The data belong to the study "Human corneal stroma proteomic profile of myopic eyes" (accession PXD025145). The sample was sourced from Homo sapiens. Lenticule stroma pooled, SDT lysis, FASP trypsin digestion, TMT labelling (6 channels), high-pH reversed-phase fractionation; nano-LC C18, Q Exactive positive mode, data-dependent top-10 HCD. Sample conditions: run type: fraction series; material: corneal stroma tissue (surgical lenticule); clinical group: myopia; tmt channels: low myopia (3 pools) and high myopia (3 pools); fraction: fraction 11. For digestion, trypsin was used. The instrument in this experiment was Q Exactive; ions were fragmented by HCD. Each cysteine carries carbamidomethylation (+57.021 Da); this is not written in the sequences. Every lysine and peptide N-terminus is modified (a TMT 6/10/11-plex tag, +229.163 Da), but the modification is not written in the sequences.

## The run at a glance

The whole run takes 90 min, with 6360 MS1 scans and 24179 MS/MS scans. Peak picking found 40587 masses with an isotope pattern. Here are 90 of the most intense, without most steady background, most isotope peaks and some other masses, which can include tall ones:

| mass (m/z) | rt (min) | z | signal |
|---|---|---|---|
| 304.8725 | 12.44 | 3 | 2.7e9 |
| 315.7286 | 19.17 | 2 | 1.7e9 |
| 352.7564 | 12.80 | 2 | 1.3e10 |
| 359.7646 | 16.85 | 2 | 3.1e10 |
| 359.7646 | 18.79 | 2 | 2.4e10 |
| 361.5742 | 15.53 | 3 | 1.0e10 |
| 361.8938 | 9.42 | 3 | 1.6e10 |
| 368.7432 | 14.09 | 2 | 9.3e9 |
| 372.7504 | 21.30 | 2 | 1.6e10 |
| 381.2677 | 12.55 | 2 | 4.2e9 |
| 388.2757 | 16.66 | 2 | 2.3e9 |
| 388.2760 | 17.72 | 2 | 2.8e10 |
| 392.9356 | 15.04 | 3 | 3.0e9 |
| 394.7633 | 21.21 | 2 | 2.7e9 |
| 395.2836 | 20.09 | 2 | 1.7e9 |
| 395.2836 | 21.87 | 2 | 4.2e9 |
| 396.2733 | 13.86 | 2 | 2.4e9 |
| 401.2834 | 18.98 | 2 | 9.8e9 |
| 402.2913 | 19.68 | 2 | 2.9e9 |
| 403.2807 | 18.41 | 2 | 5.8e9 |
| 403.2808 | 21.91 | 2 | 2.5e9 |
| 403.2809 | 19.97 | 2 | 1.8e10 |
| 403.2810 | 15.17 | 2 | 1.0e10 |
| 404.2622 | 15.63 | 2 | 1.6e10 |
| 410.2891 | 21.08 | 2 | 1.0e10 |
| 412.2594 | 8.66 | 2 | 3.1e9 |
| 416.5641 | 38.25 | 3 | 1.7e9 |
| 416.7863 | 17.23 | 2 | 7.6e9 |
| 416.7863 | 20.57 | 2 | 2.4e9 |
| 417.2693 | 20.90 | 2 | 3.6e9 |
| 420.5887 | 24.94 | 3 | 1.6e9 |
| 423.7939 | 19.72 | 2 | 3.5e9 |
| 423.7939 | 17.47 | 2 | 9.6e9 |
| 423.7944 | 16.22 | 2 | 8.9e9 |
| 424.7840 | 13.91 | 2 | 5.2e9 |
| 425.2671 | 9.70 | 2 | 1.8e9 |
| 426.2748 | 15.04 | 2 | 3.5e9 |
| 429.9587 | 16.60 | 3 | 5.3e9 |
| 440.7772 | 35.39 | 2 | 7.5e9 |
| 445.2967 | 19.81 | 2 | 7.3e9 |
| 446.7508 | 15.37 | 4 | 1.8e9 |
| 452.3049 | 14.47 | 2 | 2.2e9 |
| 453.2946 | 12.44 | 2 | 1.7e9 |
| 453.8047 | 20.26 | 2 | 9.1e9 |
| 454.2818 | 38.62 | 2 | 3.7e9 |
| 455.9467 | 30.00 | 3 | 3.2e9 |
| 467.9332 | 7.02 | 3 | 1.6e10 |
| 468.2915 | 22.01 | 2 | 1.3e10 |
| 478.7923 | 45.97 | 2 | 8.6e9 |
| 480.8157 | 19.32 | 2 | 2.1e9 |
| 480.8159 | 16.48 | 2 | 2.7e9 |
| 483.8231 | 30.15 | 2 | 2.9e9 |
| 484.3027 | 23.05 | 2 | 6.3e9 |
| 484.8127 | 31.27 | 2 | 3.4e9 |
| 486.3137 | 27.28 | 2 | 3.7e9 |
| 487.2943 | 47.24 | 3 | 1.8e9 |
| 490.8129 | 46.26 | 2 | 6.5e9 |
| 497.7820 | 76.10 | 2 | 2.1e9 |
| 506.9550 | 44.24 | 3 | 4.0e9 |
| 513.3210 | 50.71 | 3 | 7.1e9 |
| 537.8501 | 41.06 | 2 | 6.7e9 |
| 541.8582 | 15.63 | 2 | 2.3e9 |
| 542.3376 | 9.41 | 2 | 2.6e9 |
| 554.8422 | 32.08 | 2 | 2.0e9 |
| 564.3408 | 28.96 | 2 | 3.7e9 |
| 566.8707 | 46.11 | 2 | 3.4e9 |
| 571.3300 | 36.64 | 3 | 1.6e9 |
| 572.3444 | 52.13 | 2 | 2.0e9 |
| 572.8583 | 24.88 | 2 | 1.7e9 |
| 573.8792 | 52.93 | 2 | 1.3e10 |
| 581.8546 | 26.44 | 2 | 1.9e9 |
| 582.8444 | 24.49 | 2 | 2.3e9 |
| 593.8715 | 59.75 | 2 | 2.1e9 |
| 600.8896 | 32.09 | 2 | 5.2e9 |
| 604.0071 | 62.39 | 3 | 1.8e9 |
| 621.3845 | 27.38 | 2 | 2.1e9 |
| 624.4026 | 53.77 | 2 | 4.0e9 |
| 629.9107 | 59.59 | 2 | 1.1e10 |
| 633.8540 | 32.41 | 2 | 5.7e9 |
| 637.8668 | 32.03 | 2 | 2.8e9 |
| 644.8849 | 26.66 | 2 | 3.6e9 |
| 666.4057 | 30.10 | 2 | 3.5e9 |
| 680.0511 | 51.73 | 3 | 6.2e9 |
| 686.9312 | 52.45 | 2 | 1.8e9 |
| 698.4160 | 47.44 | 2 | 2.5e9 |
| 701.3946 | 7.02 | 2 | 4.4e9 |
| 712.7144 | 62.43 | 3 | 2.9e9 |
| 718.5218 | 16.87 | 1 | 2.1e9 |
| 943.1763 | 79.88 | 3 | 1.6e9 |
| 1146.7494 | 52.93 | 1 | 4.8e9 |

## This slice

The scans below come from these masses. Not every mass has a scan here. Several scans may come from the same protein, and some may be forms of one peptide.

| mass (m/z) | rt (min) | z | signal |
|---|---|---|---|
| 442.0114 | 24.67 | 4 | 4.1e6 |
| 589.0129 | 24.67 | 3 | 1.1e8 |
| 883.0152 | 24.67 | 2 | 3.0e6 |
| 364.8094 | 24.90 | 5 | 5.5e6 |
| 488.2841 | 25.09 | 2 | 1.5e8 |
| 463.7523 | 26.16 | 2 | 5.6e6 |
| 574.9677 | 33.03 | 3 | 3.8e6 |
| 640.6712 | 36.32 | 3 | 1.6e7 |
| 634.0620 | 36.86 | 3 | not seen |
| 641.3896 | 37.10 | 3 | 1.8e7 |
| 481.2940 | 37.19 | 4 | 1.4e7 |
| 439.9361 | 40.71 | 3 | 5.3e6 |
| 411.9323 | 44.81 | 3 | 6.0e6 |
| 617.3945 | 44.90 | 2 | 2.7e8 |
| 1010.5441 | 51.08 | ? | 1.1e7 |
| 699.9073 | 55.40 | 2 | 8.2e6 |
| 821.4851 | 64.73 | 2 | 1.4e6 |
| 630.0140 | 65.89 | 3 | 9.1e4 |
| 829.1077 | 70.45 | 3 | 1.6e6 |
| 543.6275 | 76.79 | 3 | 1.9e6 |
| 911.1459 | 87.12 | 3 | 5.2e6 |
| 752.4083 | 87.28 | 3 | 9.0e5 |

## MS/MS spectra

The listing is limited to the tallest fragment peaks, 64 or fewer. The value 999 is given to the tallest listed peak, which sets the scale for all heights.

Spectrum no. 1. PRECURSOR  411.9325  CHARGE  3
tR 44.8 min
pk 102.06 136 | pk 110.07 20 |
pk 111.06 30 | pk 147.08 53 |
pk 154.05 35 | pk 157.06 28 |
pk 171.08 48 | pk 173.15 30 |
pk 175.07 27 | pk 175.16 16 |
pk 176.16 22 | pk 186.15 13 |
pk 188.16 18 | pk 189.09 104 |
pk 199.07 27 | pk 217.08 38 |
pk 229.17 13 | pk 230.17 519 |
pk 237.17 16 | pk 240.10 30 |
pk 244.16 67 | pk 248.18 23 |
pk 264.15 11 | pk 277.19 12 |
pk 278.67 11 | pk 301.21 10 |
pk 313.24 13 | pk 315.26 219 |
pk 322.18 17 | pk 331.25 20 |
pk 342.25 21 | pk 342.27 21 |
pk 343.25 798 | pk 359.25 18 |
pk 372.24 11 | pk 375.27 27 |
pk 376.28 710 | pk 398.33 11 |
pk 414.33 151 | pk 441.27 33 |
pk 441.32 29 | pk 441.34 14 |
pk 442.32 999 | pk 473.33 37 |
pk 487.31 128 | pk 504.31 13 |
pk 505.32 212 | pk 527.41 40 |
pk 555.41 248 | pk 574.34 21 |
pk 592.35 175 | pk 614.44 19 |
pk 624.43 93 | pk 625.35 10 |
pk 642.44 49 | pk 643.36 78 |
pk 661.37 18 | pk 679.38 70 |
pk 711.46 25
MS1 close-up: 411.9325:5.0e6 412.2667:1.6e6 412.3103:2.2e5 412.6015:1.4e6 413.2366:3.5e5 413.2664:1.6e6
Candidate: LVLSSEK
Assignment confidence: firm
Fragment assignments: 102.06 = Imm-E, 147.08 = internal SS-CO, 157.06 = internal SS-H2O, 175.07 = internal SS, 189.09 = internal SE-CO, 199.07 = internal SE-H2O, 217.08 = internal SE, 230.17 = cleaved tag, 244.16 = y2-H2O^2+, 315.26 = a1, 343.25 = b1, 359.25 = y1-NH3, 376.28 = y1, 414.33 = a2, 442.32 = b2, 487.31 = y2-H2O, 505.32 = y2, 527.41 = a3, 555.41 = b3, 574.34 = y3-H2O, 592.35 = y3, 614.44 = a4, 624.43 = b4-H2O, 642.44 = b4, 661.37 = y4-H2O, 679.38 = y4, 711.46 = b5-H2O

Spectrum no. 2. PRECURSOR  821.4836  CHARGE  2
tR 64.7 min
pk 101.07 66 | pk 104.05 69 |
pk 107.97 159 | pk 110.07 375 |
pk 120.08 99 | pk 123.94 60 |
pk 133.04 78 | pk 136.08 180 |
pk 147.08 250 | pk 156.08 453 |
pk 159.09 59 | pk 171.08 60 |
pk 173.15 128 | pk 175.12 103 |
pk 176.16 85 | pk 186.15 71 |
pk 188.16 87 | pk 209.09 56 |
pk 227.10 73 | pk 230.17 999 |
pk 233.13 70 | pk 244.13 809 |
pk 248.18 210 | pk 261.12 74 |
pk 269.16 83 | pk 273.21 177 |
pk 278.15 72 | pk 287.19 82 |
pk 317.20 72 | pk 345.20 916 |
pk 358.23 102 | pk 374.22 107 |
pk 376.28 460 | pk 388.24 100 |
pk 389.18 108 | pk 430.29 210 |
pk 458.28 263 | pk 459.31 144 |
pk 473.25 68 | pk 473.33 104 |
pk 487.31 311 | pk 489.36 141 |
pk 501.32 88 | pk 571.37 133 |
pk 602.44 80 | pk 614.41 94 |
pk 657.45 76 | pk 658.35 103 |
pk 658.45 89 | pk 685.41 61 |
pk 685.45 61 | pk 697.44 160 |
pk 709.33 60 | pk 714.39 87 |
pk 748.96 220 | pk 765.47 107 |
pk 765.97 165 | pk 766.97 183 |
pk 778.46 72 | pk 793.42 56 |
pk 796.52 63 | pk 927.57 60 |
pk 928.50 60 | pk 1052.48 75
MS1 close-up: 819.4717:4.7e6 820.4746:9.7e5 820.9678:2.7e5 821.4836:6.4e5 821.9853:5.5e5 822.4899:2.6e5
Candidate: GTLLALEGPGLSQR isolated at M+1
Assignment confidence: fair
Fragment assignments: 101.07 = Imm-Q, 175.12 = y1, 230.17 = cleaved tag, 287.19 = b1, 388.24 = b2, 473.33 = a3, 501.32 = b3, 614.41 = b4, 657.45 = a5, 658.45 = a5 M+1, 685.45 = b5, 714.39 = y7, 927.57 = b7

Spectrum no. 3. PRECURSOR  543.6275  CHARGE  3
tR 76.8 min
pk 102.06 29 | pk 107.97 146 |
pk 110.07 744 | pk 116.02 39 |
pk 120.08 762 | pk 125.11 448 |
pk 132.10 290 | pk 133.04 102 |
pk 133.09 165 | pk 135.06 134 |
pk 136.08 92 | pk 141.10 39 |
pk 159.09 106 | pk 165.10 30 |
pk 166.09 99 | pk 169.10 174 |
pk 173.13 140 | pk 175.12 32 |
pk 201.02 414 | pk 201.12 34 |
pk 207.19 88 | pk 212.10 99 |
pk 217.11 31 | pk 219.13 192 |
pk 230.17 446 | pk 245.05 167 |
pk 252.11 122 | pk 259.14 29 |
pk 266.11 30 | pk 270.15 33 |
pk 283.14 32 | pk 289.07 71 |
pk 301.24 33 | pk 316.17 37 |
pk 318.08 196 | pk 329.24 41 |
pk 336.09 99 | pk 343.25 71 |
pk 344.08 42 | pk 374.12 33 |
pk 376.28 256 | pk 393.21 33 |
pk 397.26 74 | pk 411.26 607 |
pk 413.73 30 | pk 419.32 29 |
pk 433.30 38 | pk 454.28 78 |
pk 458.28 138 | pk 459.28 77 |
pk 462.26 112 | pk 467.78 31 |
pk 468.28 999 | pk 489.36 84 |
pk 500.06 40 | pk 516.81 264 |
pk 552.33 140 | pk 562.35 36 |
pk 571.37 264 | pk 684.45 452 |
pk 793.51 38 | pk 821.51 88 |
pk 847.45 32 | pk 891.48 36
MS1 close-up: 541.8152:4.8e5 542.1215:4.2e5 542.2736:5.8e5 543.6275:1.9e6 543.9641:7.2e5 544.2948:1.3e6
Candidate: VELLHNPAFCSL
Assignment confidence: firm
Fragment assignments: 102.06 = Imm-E, 110.07 = Imm-H, 120.08 = Imm-F, 132.10 = y1, 133.04 = Imm-C(cam), 141.10 = internal PA-CO, 169.10 = internal PA, 201.12 = y2-H2O, 212.10 = internal NP, 219.13 = y2, 230.17 = cleaved tag, 252.11 = internal HN, 283.14 = internal NPA, 301.24 = a1, 316.17 = internal PAF, 329.24 = b1, 411.26 = b5^2+, 458.28 = b2, 459.28 = b6-H2O^2+, 468.28 = b6^2+, 516.81 = b7^2+, 552.33 = b8^2+, 571.37 = b3, 684.45 = b4, 793.51 = a5, 821.51 = b5

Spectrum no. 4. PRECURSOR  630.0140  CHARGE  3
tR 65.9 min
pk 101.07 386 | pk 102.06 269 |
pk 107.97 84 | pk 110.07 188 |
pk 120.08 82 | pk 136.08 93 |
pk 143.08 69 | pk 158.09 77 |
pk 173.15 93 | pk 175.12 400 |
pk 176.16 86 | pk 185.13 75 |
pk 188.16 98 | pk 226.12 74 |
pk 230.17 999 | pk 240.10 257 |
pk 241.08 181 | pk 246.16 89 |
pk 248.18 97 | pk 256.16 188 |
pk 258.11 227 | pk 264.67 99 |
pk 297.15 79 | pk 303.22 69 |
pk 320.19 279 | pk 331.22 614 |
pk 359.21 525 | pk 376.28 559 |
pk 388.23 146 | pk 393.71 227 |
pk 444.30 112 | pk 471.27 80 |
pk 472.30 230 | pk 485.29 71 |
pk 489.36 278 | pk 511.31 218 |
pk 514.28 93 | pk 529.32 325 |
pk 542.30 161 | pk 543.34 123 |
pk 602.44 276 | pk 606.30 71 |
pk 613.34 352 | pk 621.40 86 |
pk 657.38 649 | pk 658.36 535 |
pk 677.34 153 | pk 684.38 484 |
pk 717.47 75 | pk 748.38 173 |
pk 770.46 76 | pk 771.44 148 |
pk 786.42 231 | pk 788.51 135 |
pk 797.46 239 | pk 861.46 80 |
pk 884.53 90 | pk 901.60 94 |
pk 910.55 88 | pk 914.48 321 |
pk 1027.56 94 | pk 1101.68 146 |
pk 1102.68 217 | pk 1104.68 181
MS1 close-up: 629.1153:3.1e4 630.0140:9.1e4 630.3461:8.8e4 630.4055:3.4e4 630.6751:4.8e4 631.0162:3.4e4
Candidate: TPTQEQLLAAAM[Oxidation]AAAR
Assignment confidence: good
Fragment assignments: 101.07 = Imm-Q, 102.06 = Imm-E, 158.09 = y1-NH3, 175.12 = y1, 230.17 = cleaved tag, 246.16 = y2, 303.22 = a1, 331.22 = b1, 388.23 = y4, 471.27 = y5-CH4SO, 511.31 = b3-H2O, 529.32 = b3, 542.30 = y6-CH4SO, 606.30 = y6, 613.34 = y7-CH4SO, 657.38 = b4, 677.34 = y7, 684.38 = y8-CH4SO, 748.38 = y8, 786.42 = b5, 797.46 = y9-CH4SO, 861.46 = y9, 910.55 = y10-CH4SO, 914.48 = b6, 1027.56 = b7

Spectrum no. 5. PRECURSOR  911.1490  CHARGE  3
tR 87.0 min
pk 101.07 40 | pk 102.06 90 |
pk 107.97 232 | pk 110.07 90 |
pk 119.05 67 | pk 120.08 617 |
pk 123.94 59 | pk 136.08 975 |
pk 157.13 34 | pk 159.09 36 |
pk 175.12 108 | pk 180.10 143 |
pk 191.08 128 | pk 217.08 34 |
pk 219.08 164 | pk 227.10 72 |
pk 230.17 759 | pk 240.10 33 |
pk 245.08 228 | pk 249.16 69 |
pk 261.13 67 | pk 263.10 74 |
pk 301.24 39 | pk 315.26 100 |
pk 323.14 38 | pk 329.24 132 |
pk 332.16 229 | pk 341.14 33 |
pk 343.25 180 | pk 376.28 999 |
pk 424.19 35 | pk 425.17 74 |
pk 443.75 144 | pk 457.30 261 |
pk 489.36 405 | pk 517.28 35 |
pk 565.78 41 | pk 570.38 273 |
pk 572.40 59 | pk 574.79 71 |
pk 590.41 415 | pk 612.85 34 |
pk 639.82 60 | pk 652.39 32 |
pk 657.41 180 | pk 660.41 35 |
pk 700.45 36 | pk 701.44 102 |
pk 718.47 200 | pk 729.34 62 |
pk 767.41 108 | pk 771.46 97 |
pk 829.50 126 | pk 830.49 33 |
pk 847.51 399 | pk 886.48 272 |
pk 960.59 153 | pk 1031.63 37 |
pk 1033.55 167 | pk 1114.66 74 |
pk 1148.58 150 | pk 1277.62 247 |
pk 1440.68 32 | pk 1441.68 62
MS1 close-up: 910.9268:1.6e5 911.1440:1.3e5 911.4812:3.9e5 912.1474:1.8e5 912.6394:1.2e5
Candidate: VQLSNDFDEYIM[Oxidation]AIEQTIK
Assignment confidence: firm
Fragment assignments: 101.07 = Imm-Q, 102.06 = Imm-E, 120.08 = Imm-F, 136.08 = Imm-Y, 191.08 = internal M[Oxidation]A-CO, 217.08 = internal DE-CO, 219.08 = internal M[Oxidation]A, 230.17 = cleaved tag, 245.08 = internal DE, 261.13 = internal IM[Oxidation], 263.10 = internal DF, 301.24 = a1, 329.24 = b1, 332.16 = internal IM[Oxidation]A, 376.28 = y1, 424.19 = internal YIM[Oxidation], 457.30 = b2, 489.36 = y2, 570.38 = b3, 572.40 = y3-H2O, 590.41 = y3, 657.41 = b4, 700.45 = y4-H2O, 701.44 = y4-NH3, 718.47 = y4, 771.46 = b5, 829.50 = y5-H2O, 847.51 = y5, 886.48 = b6, 960.59 = y6, 1031.63 = y7, 1033.55 = b7, 1114.66 = y8-CH4SO, 1148.58 = b8, 1277.62 = b9, 1440.68 = b10

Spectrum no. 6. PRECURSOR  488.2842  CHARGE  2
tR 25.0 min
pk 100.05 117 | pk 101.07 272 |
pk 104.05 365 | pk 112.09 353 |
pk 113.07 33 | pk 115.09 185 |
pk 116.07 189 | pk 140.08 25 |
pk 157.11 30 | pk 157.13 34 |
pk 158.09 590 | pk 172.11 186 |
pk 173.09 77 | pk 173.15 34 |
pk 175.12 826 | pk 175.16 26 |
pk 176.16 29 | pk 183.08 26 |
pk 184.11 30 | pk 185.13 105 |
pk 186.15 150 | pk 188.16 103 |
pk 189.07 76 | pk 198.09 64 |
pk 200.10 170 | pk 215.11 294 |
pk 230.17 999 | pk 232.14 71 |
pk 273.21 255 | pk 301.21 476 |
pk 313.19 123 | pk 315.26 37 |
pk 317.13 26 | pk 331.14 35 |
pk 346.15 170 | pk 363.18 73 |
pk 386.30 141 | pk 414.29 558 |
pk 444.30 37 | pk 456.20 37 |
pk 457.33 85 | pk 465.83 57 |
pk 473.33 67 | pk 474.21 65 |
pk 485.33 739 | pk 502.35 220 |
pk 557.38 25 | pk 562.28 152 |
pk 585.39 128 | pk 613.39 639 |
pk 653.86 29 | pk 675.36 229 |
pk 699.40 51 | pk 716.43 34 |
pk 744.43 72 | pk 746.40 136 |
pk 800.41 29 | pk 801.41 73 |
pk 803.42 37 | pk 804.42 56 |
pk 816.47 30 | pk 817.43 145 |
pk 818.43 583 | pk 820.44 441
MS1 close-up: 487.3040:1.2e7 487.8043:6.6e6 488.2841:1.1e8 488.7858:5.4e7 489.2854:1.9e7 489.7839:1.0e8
Candidate: ALAQMGR
Assignment confidence: firm
Fragment assignments: 101.07 = Imm-Q, 104.05 = Imm-M, 112.09 = Imm-R-NH3, 157.11 = y1-H2O, 157.13 = internal LA-CO, 158.09 = y1-NH3, 172.11 = internal AQ-CO, 175.12 = y1, 185.13 = internal LA, 189.07 = internal MG, 200.10 = internal AQ, 215.11 = y2-NH3, 230.17 = cleaved tag, 232.14 = y2, 273.21 = a1, 301.21 = b1, 313.19 = internal LAQ, 317.13 = internal QMG, 331.14 = internal AQM, 346.15 = y3-NH3, 363.18 = y3, 386.30 = a2, 414.29 = b2, 457.33 = a3, 474.21 = y4-NH3, 485.33 = b3, 562.28 = y5, 585.39 = a4, 613.39 = b4, 675.36 = y6, 716.43 = a5, 744.43 = b5

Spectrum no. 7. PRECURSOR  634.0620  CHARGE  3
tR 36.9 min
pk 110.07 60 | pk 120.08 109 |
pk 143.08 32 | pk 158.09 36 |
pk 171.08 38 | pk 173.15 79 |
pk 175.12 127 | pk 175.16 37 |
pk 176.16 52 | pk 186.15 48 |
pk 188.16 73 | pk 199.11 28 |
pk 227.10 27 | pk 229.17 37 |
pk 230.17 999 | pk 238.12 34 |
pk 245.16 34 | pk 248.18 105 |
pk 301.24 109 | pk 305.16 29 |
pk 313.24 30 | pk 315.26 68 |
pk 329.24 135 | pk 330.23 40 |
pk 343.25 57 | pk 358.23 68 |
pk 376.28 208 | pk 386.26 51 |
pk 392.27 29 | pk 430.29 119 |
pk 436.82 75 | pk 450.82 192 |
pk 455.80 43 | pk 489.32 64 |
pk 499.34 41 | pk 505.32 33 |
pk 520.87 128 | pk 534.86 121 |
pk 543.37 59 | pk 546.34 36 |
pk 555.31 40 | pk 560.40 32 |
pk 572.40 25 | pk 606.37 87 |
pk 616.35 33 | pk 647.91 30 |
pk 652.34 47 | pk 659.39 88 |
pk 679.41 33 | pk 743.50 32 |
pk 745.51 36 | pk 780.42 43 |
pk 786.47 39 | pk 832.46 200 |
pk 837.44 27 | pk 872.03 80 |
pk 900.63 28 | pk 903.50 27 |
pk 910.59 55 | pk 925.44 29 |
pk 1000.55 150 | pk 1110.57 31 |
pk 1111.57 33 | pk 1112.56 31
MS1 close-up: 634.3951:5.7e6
Candidate: VTIKPAPETEK
Assignment confidence: firm
Fragment assignments: 230.17 = cleaved tag, 301.24 = a1, 329.24 = b1, 376.28 = y1, 430.29 = b2, 450.82 = b4^2+, 499.34 = b5^2+, 505.32 = y2, 534.86 = b6^2+, 543.37 = b3, 572.40 = internal TIK, 606.37 = y3, 647.91 = b8^2+, 679.41 = y8^2+, 786.47 = y10^2+, 832.46 = y5, 900.63 = b4, 903.50 = y6, 1000.55 = y7

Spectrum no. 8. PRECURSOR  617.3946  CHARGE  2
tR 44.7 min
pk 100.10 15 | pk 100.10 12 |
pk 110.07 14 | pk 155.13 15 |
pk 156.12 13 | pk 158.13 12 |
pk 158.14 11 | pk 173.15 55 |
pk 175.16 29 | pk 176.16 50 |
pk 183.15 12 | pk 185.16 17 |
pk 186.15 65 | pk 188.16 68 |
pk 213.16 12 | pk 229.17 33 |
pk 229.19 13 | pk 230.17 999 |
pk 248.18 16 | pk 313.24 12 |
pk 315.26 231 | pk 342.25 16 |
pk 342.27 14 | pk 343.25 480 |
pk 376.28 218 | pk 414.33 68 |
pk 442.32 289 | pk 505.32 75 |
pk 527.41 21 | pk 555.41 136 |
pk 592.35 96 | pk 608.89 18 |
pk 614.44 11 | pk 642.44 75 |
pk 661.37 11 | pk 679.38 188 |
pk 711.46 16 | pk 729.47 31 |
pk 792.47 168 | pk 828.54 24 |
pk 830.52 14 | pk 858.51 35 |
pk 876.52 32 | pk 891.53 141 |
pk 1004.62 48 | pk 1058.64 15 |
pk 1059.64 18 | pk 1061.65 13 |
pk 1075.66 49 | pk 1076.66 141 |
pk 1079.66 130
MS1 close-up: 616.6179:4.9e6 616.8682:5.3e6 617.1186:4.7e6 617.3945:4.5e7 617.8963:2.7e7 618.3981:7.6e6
The same neutral mass as scan 1, in a different charge state and at about the same time. The peaks in common include that scan's b1, b2, b3, b4, y1, y2, y3 and y4.
Candidate: LVLSSEK
Assignment confidence: firm
Fragment assignments: 185.16 = internal VL-CO, 213.16 = internal VL, 230.17 = cleaved tag, 315.26 = a1, 343.25 = b1, 376.28 = y1, 414.33 = a2, 442.32 = b2, 505.32 = y2, 527.41 = a3, 555.41 = b3, 592.35 = y3, 614.44 = a4, 642.44 = b4, 661.37 = y4-H2O, 679.38 = y4, 711.46 = b5-H2O, 729.47 = b5, 792.47 = y5, 830.52 = a6, 858.51 = b6, 891.53 = y6

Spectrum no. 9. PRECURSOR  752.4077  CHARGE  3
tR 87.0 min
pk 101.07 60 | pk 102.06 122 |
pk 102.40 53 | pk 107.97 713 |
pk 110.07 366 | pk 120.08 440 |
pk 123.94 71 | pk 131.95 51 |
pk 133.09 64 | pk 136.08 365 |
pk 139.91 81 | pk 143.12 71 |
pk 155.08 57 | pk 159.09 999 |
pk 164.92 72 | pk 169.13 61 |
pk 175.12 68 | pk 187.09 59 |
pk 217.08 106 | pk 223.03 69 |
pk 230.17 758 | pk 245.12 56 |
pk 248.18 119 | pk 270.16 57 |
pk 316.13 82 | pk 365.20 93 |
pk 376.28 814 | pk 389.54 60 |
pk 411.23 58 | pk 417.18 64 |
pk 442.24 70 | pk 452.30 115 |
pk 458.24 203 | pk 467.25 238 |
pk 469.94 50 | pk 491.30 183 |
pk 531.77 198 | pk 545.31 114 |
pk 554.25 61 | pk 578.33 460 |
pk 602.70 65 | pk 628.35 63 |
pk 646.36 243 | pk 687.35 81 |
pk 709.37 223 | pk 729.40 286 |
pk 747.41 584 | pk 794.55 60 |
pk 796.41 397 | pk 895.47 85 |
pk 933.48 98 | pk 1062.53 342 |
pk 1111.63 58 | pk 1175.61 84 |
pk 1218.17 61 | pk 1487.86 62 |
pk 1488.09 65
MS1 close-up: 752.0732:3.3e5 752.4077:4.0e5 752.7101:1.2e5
Candidate: DSITTWEILAVSMSDK isolated at M+1
Assignment confidence: firm
Fragment assignments: 102.06 = Imm-E, 159.09 = Imm-W, 230.17 = cleaved tag, 316.13 = internal WE, 376.28 = y1, 417.18 = internal TWE, 491.30 = y2, 545.31 = b3, 578.33 = y3, 628.35 = b4-H2O, 646.36 = b4, 709.37 = y4, 729.40 = b5-H2O, 747.41 = b5, 796.41 = y5, 895.47 = y6, 933.48 = b6, 1062.53 = b7, 1175.61 = b8

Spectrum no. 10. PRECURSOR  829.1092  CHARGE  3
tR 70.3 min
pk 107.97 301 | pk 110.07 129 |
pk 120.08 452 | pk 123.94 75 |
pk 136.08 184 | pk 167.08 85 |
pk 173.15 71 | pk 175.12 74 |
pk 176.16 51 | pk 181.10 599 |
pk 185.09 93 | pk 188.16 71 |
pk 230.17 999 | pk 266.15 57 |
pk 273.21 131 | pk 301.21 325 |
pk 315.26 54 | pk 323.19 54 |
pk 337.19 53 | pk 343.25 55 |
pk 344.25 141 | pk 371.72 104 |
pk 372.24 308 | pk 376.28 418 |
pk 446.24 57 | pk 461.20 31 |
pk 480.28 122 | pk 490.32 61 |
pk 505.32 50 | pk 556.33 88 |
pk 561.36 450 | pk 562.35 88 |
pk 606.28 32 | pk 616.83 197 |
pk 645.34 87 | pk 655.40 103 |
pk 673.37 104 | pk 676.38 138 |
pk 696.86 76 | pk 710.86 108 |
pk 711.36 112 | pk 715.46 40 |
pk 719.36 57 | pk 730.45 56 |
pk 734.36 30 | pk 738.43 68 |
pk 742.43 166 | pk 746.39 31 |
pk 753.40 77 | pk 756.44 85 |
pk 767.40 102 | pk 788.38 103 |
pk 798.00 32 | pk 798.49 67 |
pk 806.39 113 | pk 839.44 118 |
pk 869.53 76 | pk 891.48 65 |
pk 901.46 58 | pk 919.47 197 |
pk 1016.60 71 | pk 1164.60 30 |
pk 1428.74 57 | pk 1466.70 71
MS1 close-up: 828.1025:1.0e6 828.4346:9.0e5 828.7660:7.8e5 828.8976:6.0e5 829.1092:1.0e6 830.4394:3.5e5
Candidate: ITFRPDSADGMLLYN[Deamidated]GQK
Assignment confidence: good
Could also be: ITFRPDSADGMLLYNGQ[Deamidated]K (speculative)
Fragment assignments (top candidate): 120.08 = Imm-F, 136.08 = Imm-Y, 230.17 = cleaved tag, 315.26 = a1, 343.25 = b1, 376.28 = y1, 480.28 = b6^2+, 561.36 = y3, 616.83 = b9^2+, 645.34 = b10^2+, 676.38 = y4, 710.86 = b11^2+, 711.36 = b11^2+ M+1, 730.45 = b4-NH3, 767.40 = b12^2+, 839.44 = y5

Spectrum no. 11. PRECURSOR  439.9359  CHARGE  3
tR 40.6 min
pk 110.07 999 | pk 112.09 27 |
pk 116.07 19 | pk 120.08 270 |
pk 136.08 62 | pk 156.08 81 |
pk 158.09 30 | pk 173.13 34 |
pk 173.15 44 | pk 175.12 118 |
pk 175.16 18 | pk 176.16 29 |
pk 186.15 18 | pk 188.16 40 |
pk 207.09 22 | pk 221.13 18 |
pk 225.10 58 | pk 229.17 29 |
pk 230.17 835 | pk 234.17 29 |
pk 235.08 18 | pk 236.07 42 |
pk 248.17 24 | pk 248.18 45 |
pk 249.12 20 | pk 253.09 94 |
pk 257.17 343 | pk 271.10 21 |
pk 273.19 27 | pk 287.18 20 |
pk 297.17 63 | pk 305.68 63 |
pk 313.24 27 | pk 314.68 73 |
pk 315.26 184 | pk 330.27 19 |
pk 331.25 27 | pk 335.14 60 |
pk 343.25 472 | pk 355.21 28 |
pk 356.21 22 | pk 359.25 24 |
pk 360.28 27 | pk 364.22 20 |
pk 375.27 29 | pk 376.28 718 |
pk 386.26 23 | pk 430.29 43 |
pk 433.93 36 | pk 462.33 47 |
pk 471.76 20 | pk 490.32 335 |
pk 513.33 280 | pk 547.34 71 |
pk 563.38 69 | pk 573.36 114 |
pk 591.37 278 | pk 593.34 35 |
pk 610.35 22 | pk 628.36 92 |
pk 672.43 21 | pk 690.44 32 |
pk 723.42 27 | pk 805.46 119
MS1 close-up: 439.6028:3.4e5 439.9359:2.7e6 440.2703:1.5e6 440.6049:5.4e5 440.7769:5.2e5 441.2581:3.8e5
Candidate: IFTVN[Deamidated]HK
Assignment confidence: firm
Fragment assignments: 110.07 = Imm-H, 120.08 = Imm-F, 221.13 = internal FT-CO, 225.10 = internal N[Deamidated]H-CO, 230.17 = cleaved tag, 249.12 = internal FT, 253.09 = internal N[Deamidated]H, 257.17 = y2^2+, 314.68 = y3^2+, 315.26 = a1, 343.25 = b1, 359.25 = y1-NH3, 364.22 = y4^2+, 376.28 = y1, 433.93 = p-H2O^3+, 462.33 = a2, 471.76 = b6^2+, 490.32 = b2, 513.33 = y2, 563.38 = a3, 573.36 = b3-H2O, 591.37 = b3, 610.35 = y3-H2O, 628.36 = y3, 672.43 = b4-H2O, 690.44 = b4, 805.46 = b5

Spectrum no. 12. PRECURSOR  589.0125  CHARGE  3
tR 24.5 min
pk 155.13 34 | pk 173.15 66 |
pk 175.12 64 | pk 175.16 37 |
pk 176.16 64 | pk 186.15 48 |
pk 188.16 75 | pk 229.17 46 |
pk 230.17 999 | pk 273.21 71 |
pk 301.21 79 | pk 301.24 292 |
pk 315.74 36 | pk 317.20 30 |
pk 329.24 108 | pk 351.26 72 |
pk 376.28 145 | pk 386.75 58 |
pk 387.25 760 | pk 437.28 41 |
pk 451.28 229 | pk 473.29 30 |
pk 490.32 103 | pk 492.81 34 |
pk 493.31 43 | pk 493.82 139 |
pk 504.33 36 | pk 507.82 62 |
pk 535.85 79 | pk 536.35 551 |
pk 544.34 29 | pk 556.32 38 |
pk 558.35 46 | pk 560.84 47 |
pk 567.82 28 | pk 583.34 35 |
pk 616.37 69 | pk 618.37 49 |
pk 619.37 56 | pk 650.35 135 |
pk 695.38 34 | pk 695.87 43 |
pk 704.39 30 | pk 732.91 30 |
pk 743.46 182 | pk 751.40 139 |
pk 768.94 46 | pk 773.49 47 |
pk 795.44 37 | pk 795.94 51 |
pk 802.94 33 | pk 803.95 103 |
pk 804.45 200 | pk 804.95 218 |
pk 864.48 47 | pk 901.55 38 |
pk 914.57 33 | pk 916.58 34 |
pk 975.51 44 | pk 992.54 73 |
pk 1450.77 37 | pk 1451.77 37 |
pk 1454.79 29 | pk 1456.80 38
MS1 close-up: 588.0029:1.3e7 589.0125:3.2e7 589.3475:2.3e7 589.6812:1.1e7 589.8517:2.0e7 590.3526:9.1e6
Candidate: AKDQLTCNK
Assignment confidence: firm
Fragment assignments: 230.17 = cleaved tag, 273.21 = a1, 301.21 = b1, 376.28 = y1, 387.25 = b3^2+, 451.28 = b4^2+, 473.29 = y2-NH3, 490.32 = y2, 507.82 = b5^2+, 558.35 = b6^2+, 583.34 = p-NH3^3+, 650.35 = y3, 695.38 = b8^2+, 732.91 = y8^2+, 751.40 = y4, 773.49 = b3, 864.48 = y5, 901.55 = b4, 975.51 = y6-NH3, 992.54 = y6

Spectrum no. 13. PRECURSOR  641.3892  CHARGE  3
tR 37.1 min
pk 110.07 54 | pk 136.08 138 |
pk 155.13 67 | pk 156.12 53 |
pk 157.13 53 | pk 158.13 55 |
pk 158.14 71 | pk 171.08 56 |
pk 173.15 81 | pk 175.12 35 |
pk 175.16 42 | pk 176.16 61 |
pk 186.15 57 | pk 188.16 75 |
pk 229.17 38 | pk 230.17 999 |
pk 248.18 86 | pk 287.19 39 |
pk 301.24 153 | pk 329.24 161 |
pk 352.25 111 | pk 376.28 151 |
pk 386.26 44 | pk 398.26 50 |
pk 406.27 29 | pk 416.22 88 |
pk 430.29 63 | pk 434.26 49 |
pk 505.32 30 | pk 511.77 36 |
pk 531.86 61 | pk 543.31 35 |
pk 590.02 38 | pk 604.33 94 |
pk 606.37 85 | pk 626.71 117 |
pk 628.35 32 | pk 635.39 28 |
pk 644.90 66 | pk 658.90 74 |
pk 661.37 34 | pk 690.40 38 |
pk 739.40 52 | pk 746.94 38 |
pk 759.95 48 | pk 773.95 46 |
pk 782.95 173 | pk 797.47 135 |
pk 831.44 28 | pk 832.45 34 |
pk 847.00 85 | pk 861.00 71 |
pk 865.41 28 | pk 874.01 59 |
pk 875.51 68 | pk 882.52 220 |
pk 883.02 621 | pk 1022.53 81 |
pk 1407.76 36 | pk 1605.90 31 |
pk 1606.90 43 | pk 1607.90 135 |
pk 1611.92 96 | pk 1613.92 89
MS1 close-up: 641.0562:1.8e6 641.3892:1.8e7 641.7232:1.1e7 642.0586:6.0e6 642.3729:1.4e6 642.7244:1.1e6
Against scan 7, the neutral mass is about 21.98 Da heavier. Shared peaks include scan 7's b1, b2, y1, y2 and y3. Shifted by that mass, divided by the ion's charge: that scan's b8^2+ to 658.90, y7 to 1022.53, y8^2+ to 690.40, y10^2+ to 797.47.
Candidate: VTIKPAPETEK + a sodium ion in place of a proton (+21.982 Da) (site open)
Assignment confidence: good
Fragment assignments: 230.17 = cleaved tag, 301.24 = a1, 329.24 = b1, 376.28 = y1, 430.29 = b2, 505.32 = y2, 511.77 = y7^2+, 606.37 = y3, 635.39 = p-H2O^3+, 658.90 = b8^2+, 690.40 = y8^2+, 746.94 = y9^2+, 773.95 = b10^2+, 797.47 = y10^2+, 1022.53 = y7

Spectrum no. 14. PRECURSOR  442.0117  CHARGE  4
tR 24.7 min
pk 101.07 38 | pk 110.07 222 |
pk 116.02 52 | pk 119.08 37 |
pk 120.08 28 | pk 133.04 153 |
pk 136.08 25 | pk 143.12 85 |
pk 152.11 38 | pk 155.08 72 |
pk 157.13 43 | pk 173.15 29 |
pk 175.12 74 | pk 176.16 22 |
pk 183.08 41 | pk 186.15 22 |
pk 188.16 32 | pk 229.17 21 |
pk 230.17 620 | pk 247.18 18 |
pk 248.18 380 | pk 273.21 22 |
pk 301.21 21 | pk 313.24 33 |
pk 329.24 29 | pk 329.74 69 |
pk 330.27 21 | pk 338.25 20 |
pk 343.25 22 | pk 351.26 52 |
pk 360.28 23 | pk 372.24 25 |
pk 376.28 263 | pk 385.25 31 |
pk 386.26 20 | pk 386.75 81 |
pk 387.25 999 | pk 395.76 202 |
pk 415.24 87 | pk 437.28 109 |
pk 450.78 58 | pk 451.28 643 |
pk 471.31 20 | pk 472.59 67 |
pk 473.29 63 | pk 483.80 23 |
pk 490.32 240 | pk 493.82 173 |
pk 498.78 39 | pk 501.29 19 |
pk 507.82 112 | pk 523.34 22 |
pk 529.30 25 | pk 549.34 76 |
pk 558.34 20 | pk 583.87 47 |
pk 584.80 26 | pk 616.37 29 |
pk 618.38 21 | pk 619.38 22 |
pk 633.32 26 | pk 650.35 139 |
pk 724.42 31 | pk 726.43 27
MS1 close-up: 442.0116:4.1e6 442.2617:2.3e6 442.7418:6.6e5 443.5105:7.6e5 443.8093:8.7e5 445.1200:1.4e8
The same neutral mass as scan 12, in a different charge state and at about the same time. Shared peaks include scan 12's b1, b3^2+, b4^2+, b5^2+, b6^2+, y1, y2 and y3.
Candidate: AKDQLTCNK
Assignment confidence: firm
Fragment assignments: 101.07 = Imm-Q, 133.04 = Imm-C(cam), 230.17 = cleaved tag, 273.21 = a1, 301.21 = b1, 329.74 = b2^2+, 376.28 = y1, 387.25 = b3^2+, 451.28 = b4^2+, 473.29 = y2-NH3, 490.32 = y2, 507.82 = b5^2+, 549.34 = b6-H2O^2+, 558.34 = b6^2+, 633.32 = y3-NH3, 650.35 = y3

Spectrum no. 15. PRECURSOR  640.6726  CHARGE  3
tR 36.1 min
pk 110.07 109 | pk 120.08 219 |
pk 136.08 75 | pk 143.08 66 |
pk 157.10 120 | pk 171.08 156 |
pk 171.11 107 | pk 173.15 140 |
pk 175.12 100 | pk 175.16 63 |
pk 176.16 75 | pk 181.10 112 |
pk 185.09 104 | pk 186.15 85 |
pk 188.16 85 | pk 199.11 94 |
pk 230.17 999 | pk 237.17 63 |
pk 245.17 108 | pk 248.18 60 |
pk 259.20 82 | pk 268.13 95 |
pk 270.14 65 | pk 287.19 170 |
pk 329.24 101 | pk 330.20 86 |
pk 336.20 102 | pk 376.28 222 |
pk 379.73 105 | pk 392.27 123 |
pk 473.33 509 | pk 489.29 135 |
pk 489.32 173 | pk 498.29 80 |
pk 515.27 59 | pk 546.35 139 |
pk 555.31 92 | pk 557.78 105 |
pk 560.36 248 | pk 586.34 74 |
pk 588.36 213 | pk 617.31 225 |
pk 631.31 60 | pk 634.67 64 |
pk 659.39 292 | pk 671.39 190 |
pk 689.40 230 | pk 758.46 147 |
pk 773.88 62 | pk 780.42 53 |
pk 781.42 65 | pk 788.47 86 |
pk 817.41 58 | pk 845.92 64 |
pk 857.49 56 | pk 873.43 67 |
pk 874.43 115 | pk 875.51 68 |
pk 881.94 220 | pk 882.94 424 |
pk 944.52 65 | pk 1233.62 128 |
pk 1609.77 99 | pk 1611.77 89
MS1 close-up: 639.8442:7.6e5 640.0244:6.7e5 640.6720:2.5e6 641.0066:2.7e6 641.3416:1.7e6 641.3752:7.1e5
Candidate: GEM[Oxidation]GVAGPM[Oxidation]GLP[Oxidation]GP[Oxidation]K
Assignment confidence: speculative
Could also be: GEM[Oxidation]GVAGP[Oxidation]MGLP[Oxidation]GP[Oxidation]K (speculative)
Fragment assignments (top candidate): 230.17 = cleaved tag, 245.17 = y2^2+, 259.20 = a1, 287.19 = b1, 330.20 = y4^2+, 376.28 = y1, 489.32 = y2, 546.35 = y3, 634.67 = p-H2O^3+, 659.39 = y4, 817.41 = y14^2+

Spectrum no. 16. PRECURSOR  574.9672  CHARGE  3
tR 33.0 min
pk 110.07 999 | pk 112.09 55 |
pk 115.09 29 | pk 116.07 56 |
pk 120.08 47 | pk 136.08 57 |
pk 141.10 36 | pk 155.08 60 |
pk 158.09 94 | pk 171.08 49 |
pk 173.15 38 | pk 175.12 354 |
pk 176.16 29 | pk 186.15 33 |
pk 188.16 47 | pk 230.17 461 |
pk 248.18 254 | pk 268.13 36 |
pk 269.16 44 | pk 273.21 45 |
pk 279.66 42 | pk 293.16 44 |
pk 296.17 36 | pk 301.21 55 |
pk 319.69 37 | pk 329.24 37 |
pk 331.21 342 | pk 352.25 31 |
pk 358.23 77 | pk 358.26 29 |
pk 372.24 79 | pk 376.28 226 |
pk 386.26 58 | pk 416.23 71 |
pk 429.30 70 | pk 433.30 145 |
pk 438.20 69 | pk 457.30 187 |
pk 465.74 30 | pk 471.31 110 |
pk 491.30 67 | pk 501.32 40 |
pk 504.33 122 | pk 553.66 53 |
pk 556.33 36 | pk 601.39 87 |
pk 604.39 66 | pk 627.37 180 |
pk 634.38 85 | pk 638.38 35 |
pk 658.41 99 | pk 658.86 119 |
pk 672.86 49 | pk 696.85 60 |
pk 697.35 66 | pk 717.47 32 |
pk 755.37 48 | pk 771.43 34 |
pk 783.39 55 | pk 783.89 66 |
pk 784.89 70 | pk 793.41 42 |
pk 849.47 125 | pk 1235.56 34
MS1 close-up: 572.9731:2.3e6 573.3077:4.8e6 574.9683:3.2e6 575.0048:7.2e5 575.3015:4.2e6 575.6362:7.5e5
Candidate: unknown

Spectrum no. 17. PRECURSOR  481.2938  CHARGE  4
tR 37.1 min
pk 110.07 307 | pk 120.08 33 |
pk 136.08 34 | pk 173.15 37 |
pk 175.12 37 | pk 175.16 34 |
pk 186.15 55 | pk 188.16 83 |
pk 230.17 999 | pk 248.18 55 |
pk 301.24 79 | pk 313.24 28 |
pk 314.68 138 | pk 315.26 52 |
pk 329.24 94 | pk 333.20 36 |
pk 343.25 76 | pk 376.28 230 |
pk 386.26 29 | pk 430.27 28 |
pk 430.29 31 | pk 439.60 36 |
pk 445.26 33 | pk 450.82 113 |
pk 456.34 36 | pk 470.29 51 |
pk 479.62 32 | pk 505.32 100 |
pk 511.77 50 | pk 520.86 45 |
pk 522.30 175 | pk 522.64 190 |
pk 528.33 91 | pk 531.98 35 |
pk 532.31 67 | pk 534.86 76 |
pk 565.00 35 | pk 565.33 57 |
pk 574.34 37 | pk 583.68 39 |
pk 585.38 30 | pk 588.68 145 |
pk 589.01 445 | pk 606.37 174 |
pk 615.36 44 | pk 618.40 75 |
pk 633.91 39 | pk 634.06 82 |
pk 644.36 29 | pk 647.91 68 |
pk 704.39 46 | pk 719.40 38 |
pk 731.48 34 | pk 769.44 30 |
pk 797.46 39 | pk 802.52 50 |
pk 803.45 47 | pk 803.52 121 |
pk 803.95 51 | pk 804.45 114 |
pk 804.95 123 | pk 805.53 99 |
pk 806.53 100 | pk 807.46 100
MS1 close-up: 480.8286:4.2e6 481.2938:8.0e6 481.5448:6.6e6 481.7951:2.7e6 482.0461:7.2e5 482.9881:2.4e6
The same neutral mass as scan 13, at another charge and at about the same time. The peaks in common include that scan's b1, b2, y1, y2, y3, y7^2+ and y10^2+.
Candidate: VTIKPAPETEK with a sodium ion in place of a proton (+21.982 Da) (unlocalised)
Assignment confidence: good
Fragment assignments: 230.17 = cleaved tag, 301.24 = a1, 329.24 = b1, 376.28 = y1, 430.29 = b2, 450.82 = b4^2+, 505.32 = y2, 511.77 = y7^2+, 531.98 = y10^3+, 532.31 = y10^3+ M+1, 534.86 = b6^2+, 606.37 = y3, 797.46 = y10^2+

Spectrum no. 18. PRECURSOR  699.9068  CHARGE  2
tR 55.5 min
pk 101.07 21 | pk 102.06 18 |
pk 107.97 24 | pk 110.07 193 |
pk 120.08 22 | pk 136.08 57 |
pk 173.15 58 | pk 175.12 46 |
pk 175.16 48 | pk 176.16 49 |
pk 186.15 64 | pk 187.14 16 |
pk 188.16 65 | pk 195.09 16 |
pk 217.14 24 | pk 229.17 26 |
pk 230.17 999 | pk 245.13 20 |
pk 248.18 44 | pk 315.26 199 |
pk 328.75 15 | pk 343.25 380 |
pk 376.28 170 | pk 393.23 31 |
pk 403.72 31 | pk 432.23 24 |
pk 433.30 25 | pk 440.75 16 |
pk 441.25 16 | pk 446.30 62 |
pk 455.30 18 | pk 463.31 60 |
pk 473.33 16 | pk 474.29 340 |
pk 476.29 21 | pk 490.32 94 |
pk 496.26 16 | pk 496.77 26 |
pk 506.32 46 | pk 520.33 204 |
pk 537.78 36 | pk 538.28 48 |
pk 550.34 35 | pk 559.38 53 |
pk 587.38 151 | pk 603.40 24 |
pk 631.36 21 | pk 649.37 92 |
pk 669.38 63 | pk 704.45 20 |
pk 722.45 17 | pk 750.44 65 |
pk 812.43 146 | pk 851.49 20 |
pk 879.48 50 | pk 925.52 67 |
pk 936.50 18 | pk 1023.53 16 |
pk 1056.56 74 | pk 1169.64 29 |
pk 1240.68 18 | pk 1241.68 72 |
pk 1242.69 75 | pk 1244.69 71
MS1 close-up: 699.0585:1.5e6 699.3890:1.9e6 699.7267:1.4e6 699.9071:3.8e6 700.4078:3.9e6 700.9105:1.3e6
Candidate: LMIYEGSK
Assignment confidence: firm
Fragment assignments: 102.06 = Imm-E, 136.08 = Imm-Y, 217.14 = internal MI-CO, 230.17 = cleaved tag, 245.13 = internal MI, 315.26 = a1, 343.25 = b1, 376.28 = y1, 446.30 = a2, 463.31 = y2, 474.29 = b2, 520.33 = y3, 559.38 = a3, 587.38 = b3, 631.36 = y4-H2O, 649.37 = y4, 722.45 = a4, 750.44 = b4, 812.43 = y5, 851.49 = a5, 879.48 = b5, 925.52 = y6, 936.50 = b6, 1023.53 = b7, 1056.56 = y7

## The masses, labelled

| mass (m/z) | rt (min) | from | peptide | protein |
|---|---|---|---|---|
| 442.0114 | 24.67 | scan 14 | AKDQLTCNK | C3 |
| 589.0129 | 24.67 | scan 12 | AKDQLTCNK | C3 |
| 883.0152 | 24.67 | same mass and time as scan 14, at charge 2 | AKDQLTCNK | C3 |
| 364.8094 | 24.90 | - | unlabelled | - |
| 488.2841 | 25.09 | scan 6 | ALAQMGR | C3 |
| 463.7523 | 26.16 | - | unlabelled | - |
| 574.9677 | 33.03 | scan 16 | unlabelled | - |
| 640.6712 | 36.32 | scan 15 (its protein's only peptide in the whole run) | GEM[Oxidation]GVAGPM[Oxidation]GLP[Oxidation]GP[Oxidation]K (only a guess) | COL22A1, if the peptide is right (rests on one peptide) |
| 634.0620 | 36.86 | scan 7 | VTIKPAPETEK | C3 |
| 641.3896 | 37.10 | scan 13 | VTIKPAPETEK, carrying a sodium ion in place of a proton (+21.982 Da) at an undetermined site | C3 |
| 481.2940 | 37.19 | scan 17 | VTIKPAPETEK plus a sodium ion in place of a proton (+21.982 Da), site not determined | C3 |
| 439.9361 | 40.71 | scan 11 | IFTVN[Deamidated]HK | C3 |
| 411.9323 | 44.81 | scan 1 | LVLSSEK | C3 (or a close relative) |
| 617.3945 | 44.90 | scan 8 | LVLSSEK | C3 (or a close relative) |
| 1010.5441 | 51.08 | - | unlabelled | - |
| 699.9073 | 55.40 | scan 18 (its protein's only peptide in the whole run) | LMIYEGSK | IGLV2-23 (rests on one peptide) |
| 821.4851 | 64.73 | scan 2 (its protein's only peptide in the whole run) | GTLLALEGPGLSQR isolated at M+1 (uncertain) | THBS2, if the peptide is right (rests on one peptide) |
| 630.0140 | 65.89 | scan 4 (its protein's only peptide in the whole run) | TPTQEQLLAAAM[Oxidation]AAAR | AEBP1 (rests on one peptide) |
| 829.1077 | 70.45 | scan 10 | ITFRPDSADGMLLYN[Deamidated]GQK (site uncertain) | HSPG2 |
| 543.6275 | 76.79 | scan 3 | VELLHNPAFCSL | C3 |
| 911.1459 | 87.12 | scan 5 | VQLSNDFDEYIM[Oxidation]AIEQTIK | C3 |
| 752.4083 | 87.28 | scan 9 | DSITTWEILAVSMSDK isolated at M+1 | C3 |

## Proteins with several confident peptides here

- Scans 1, 3, 5, 6, 7, 8, 9, 11, 12, 13, 14 and 17: 8 peptides of Complement C3 (C3, P01024). These scans cover residues 67-73, 149-155, 797-812, 864-875, 1195-1201, 1352-1360, 1365-1375 and 1552-1570 of its 1663 residues. 1 of the peptides could also come from a close relative.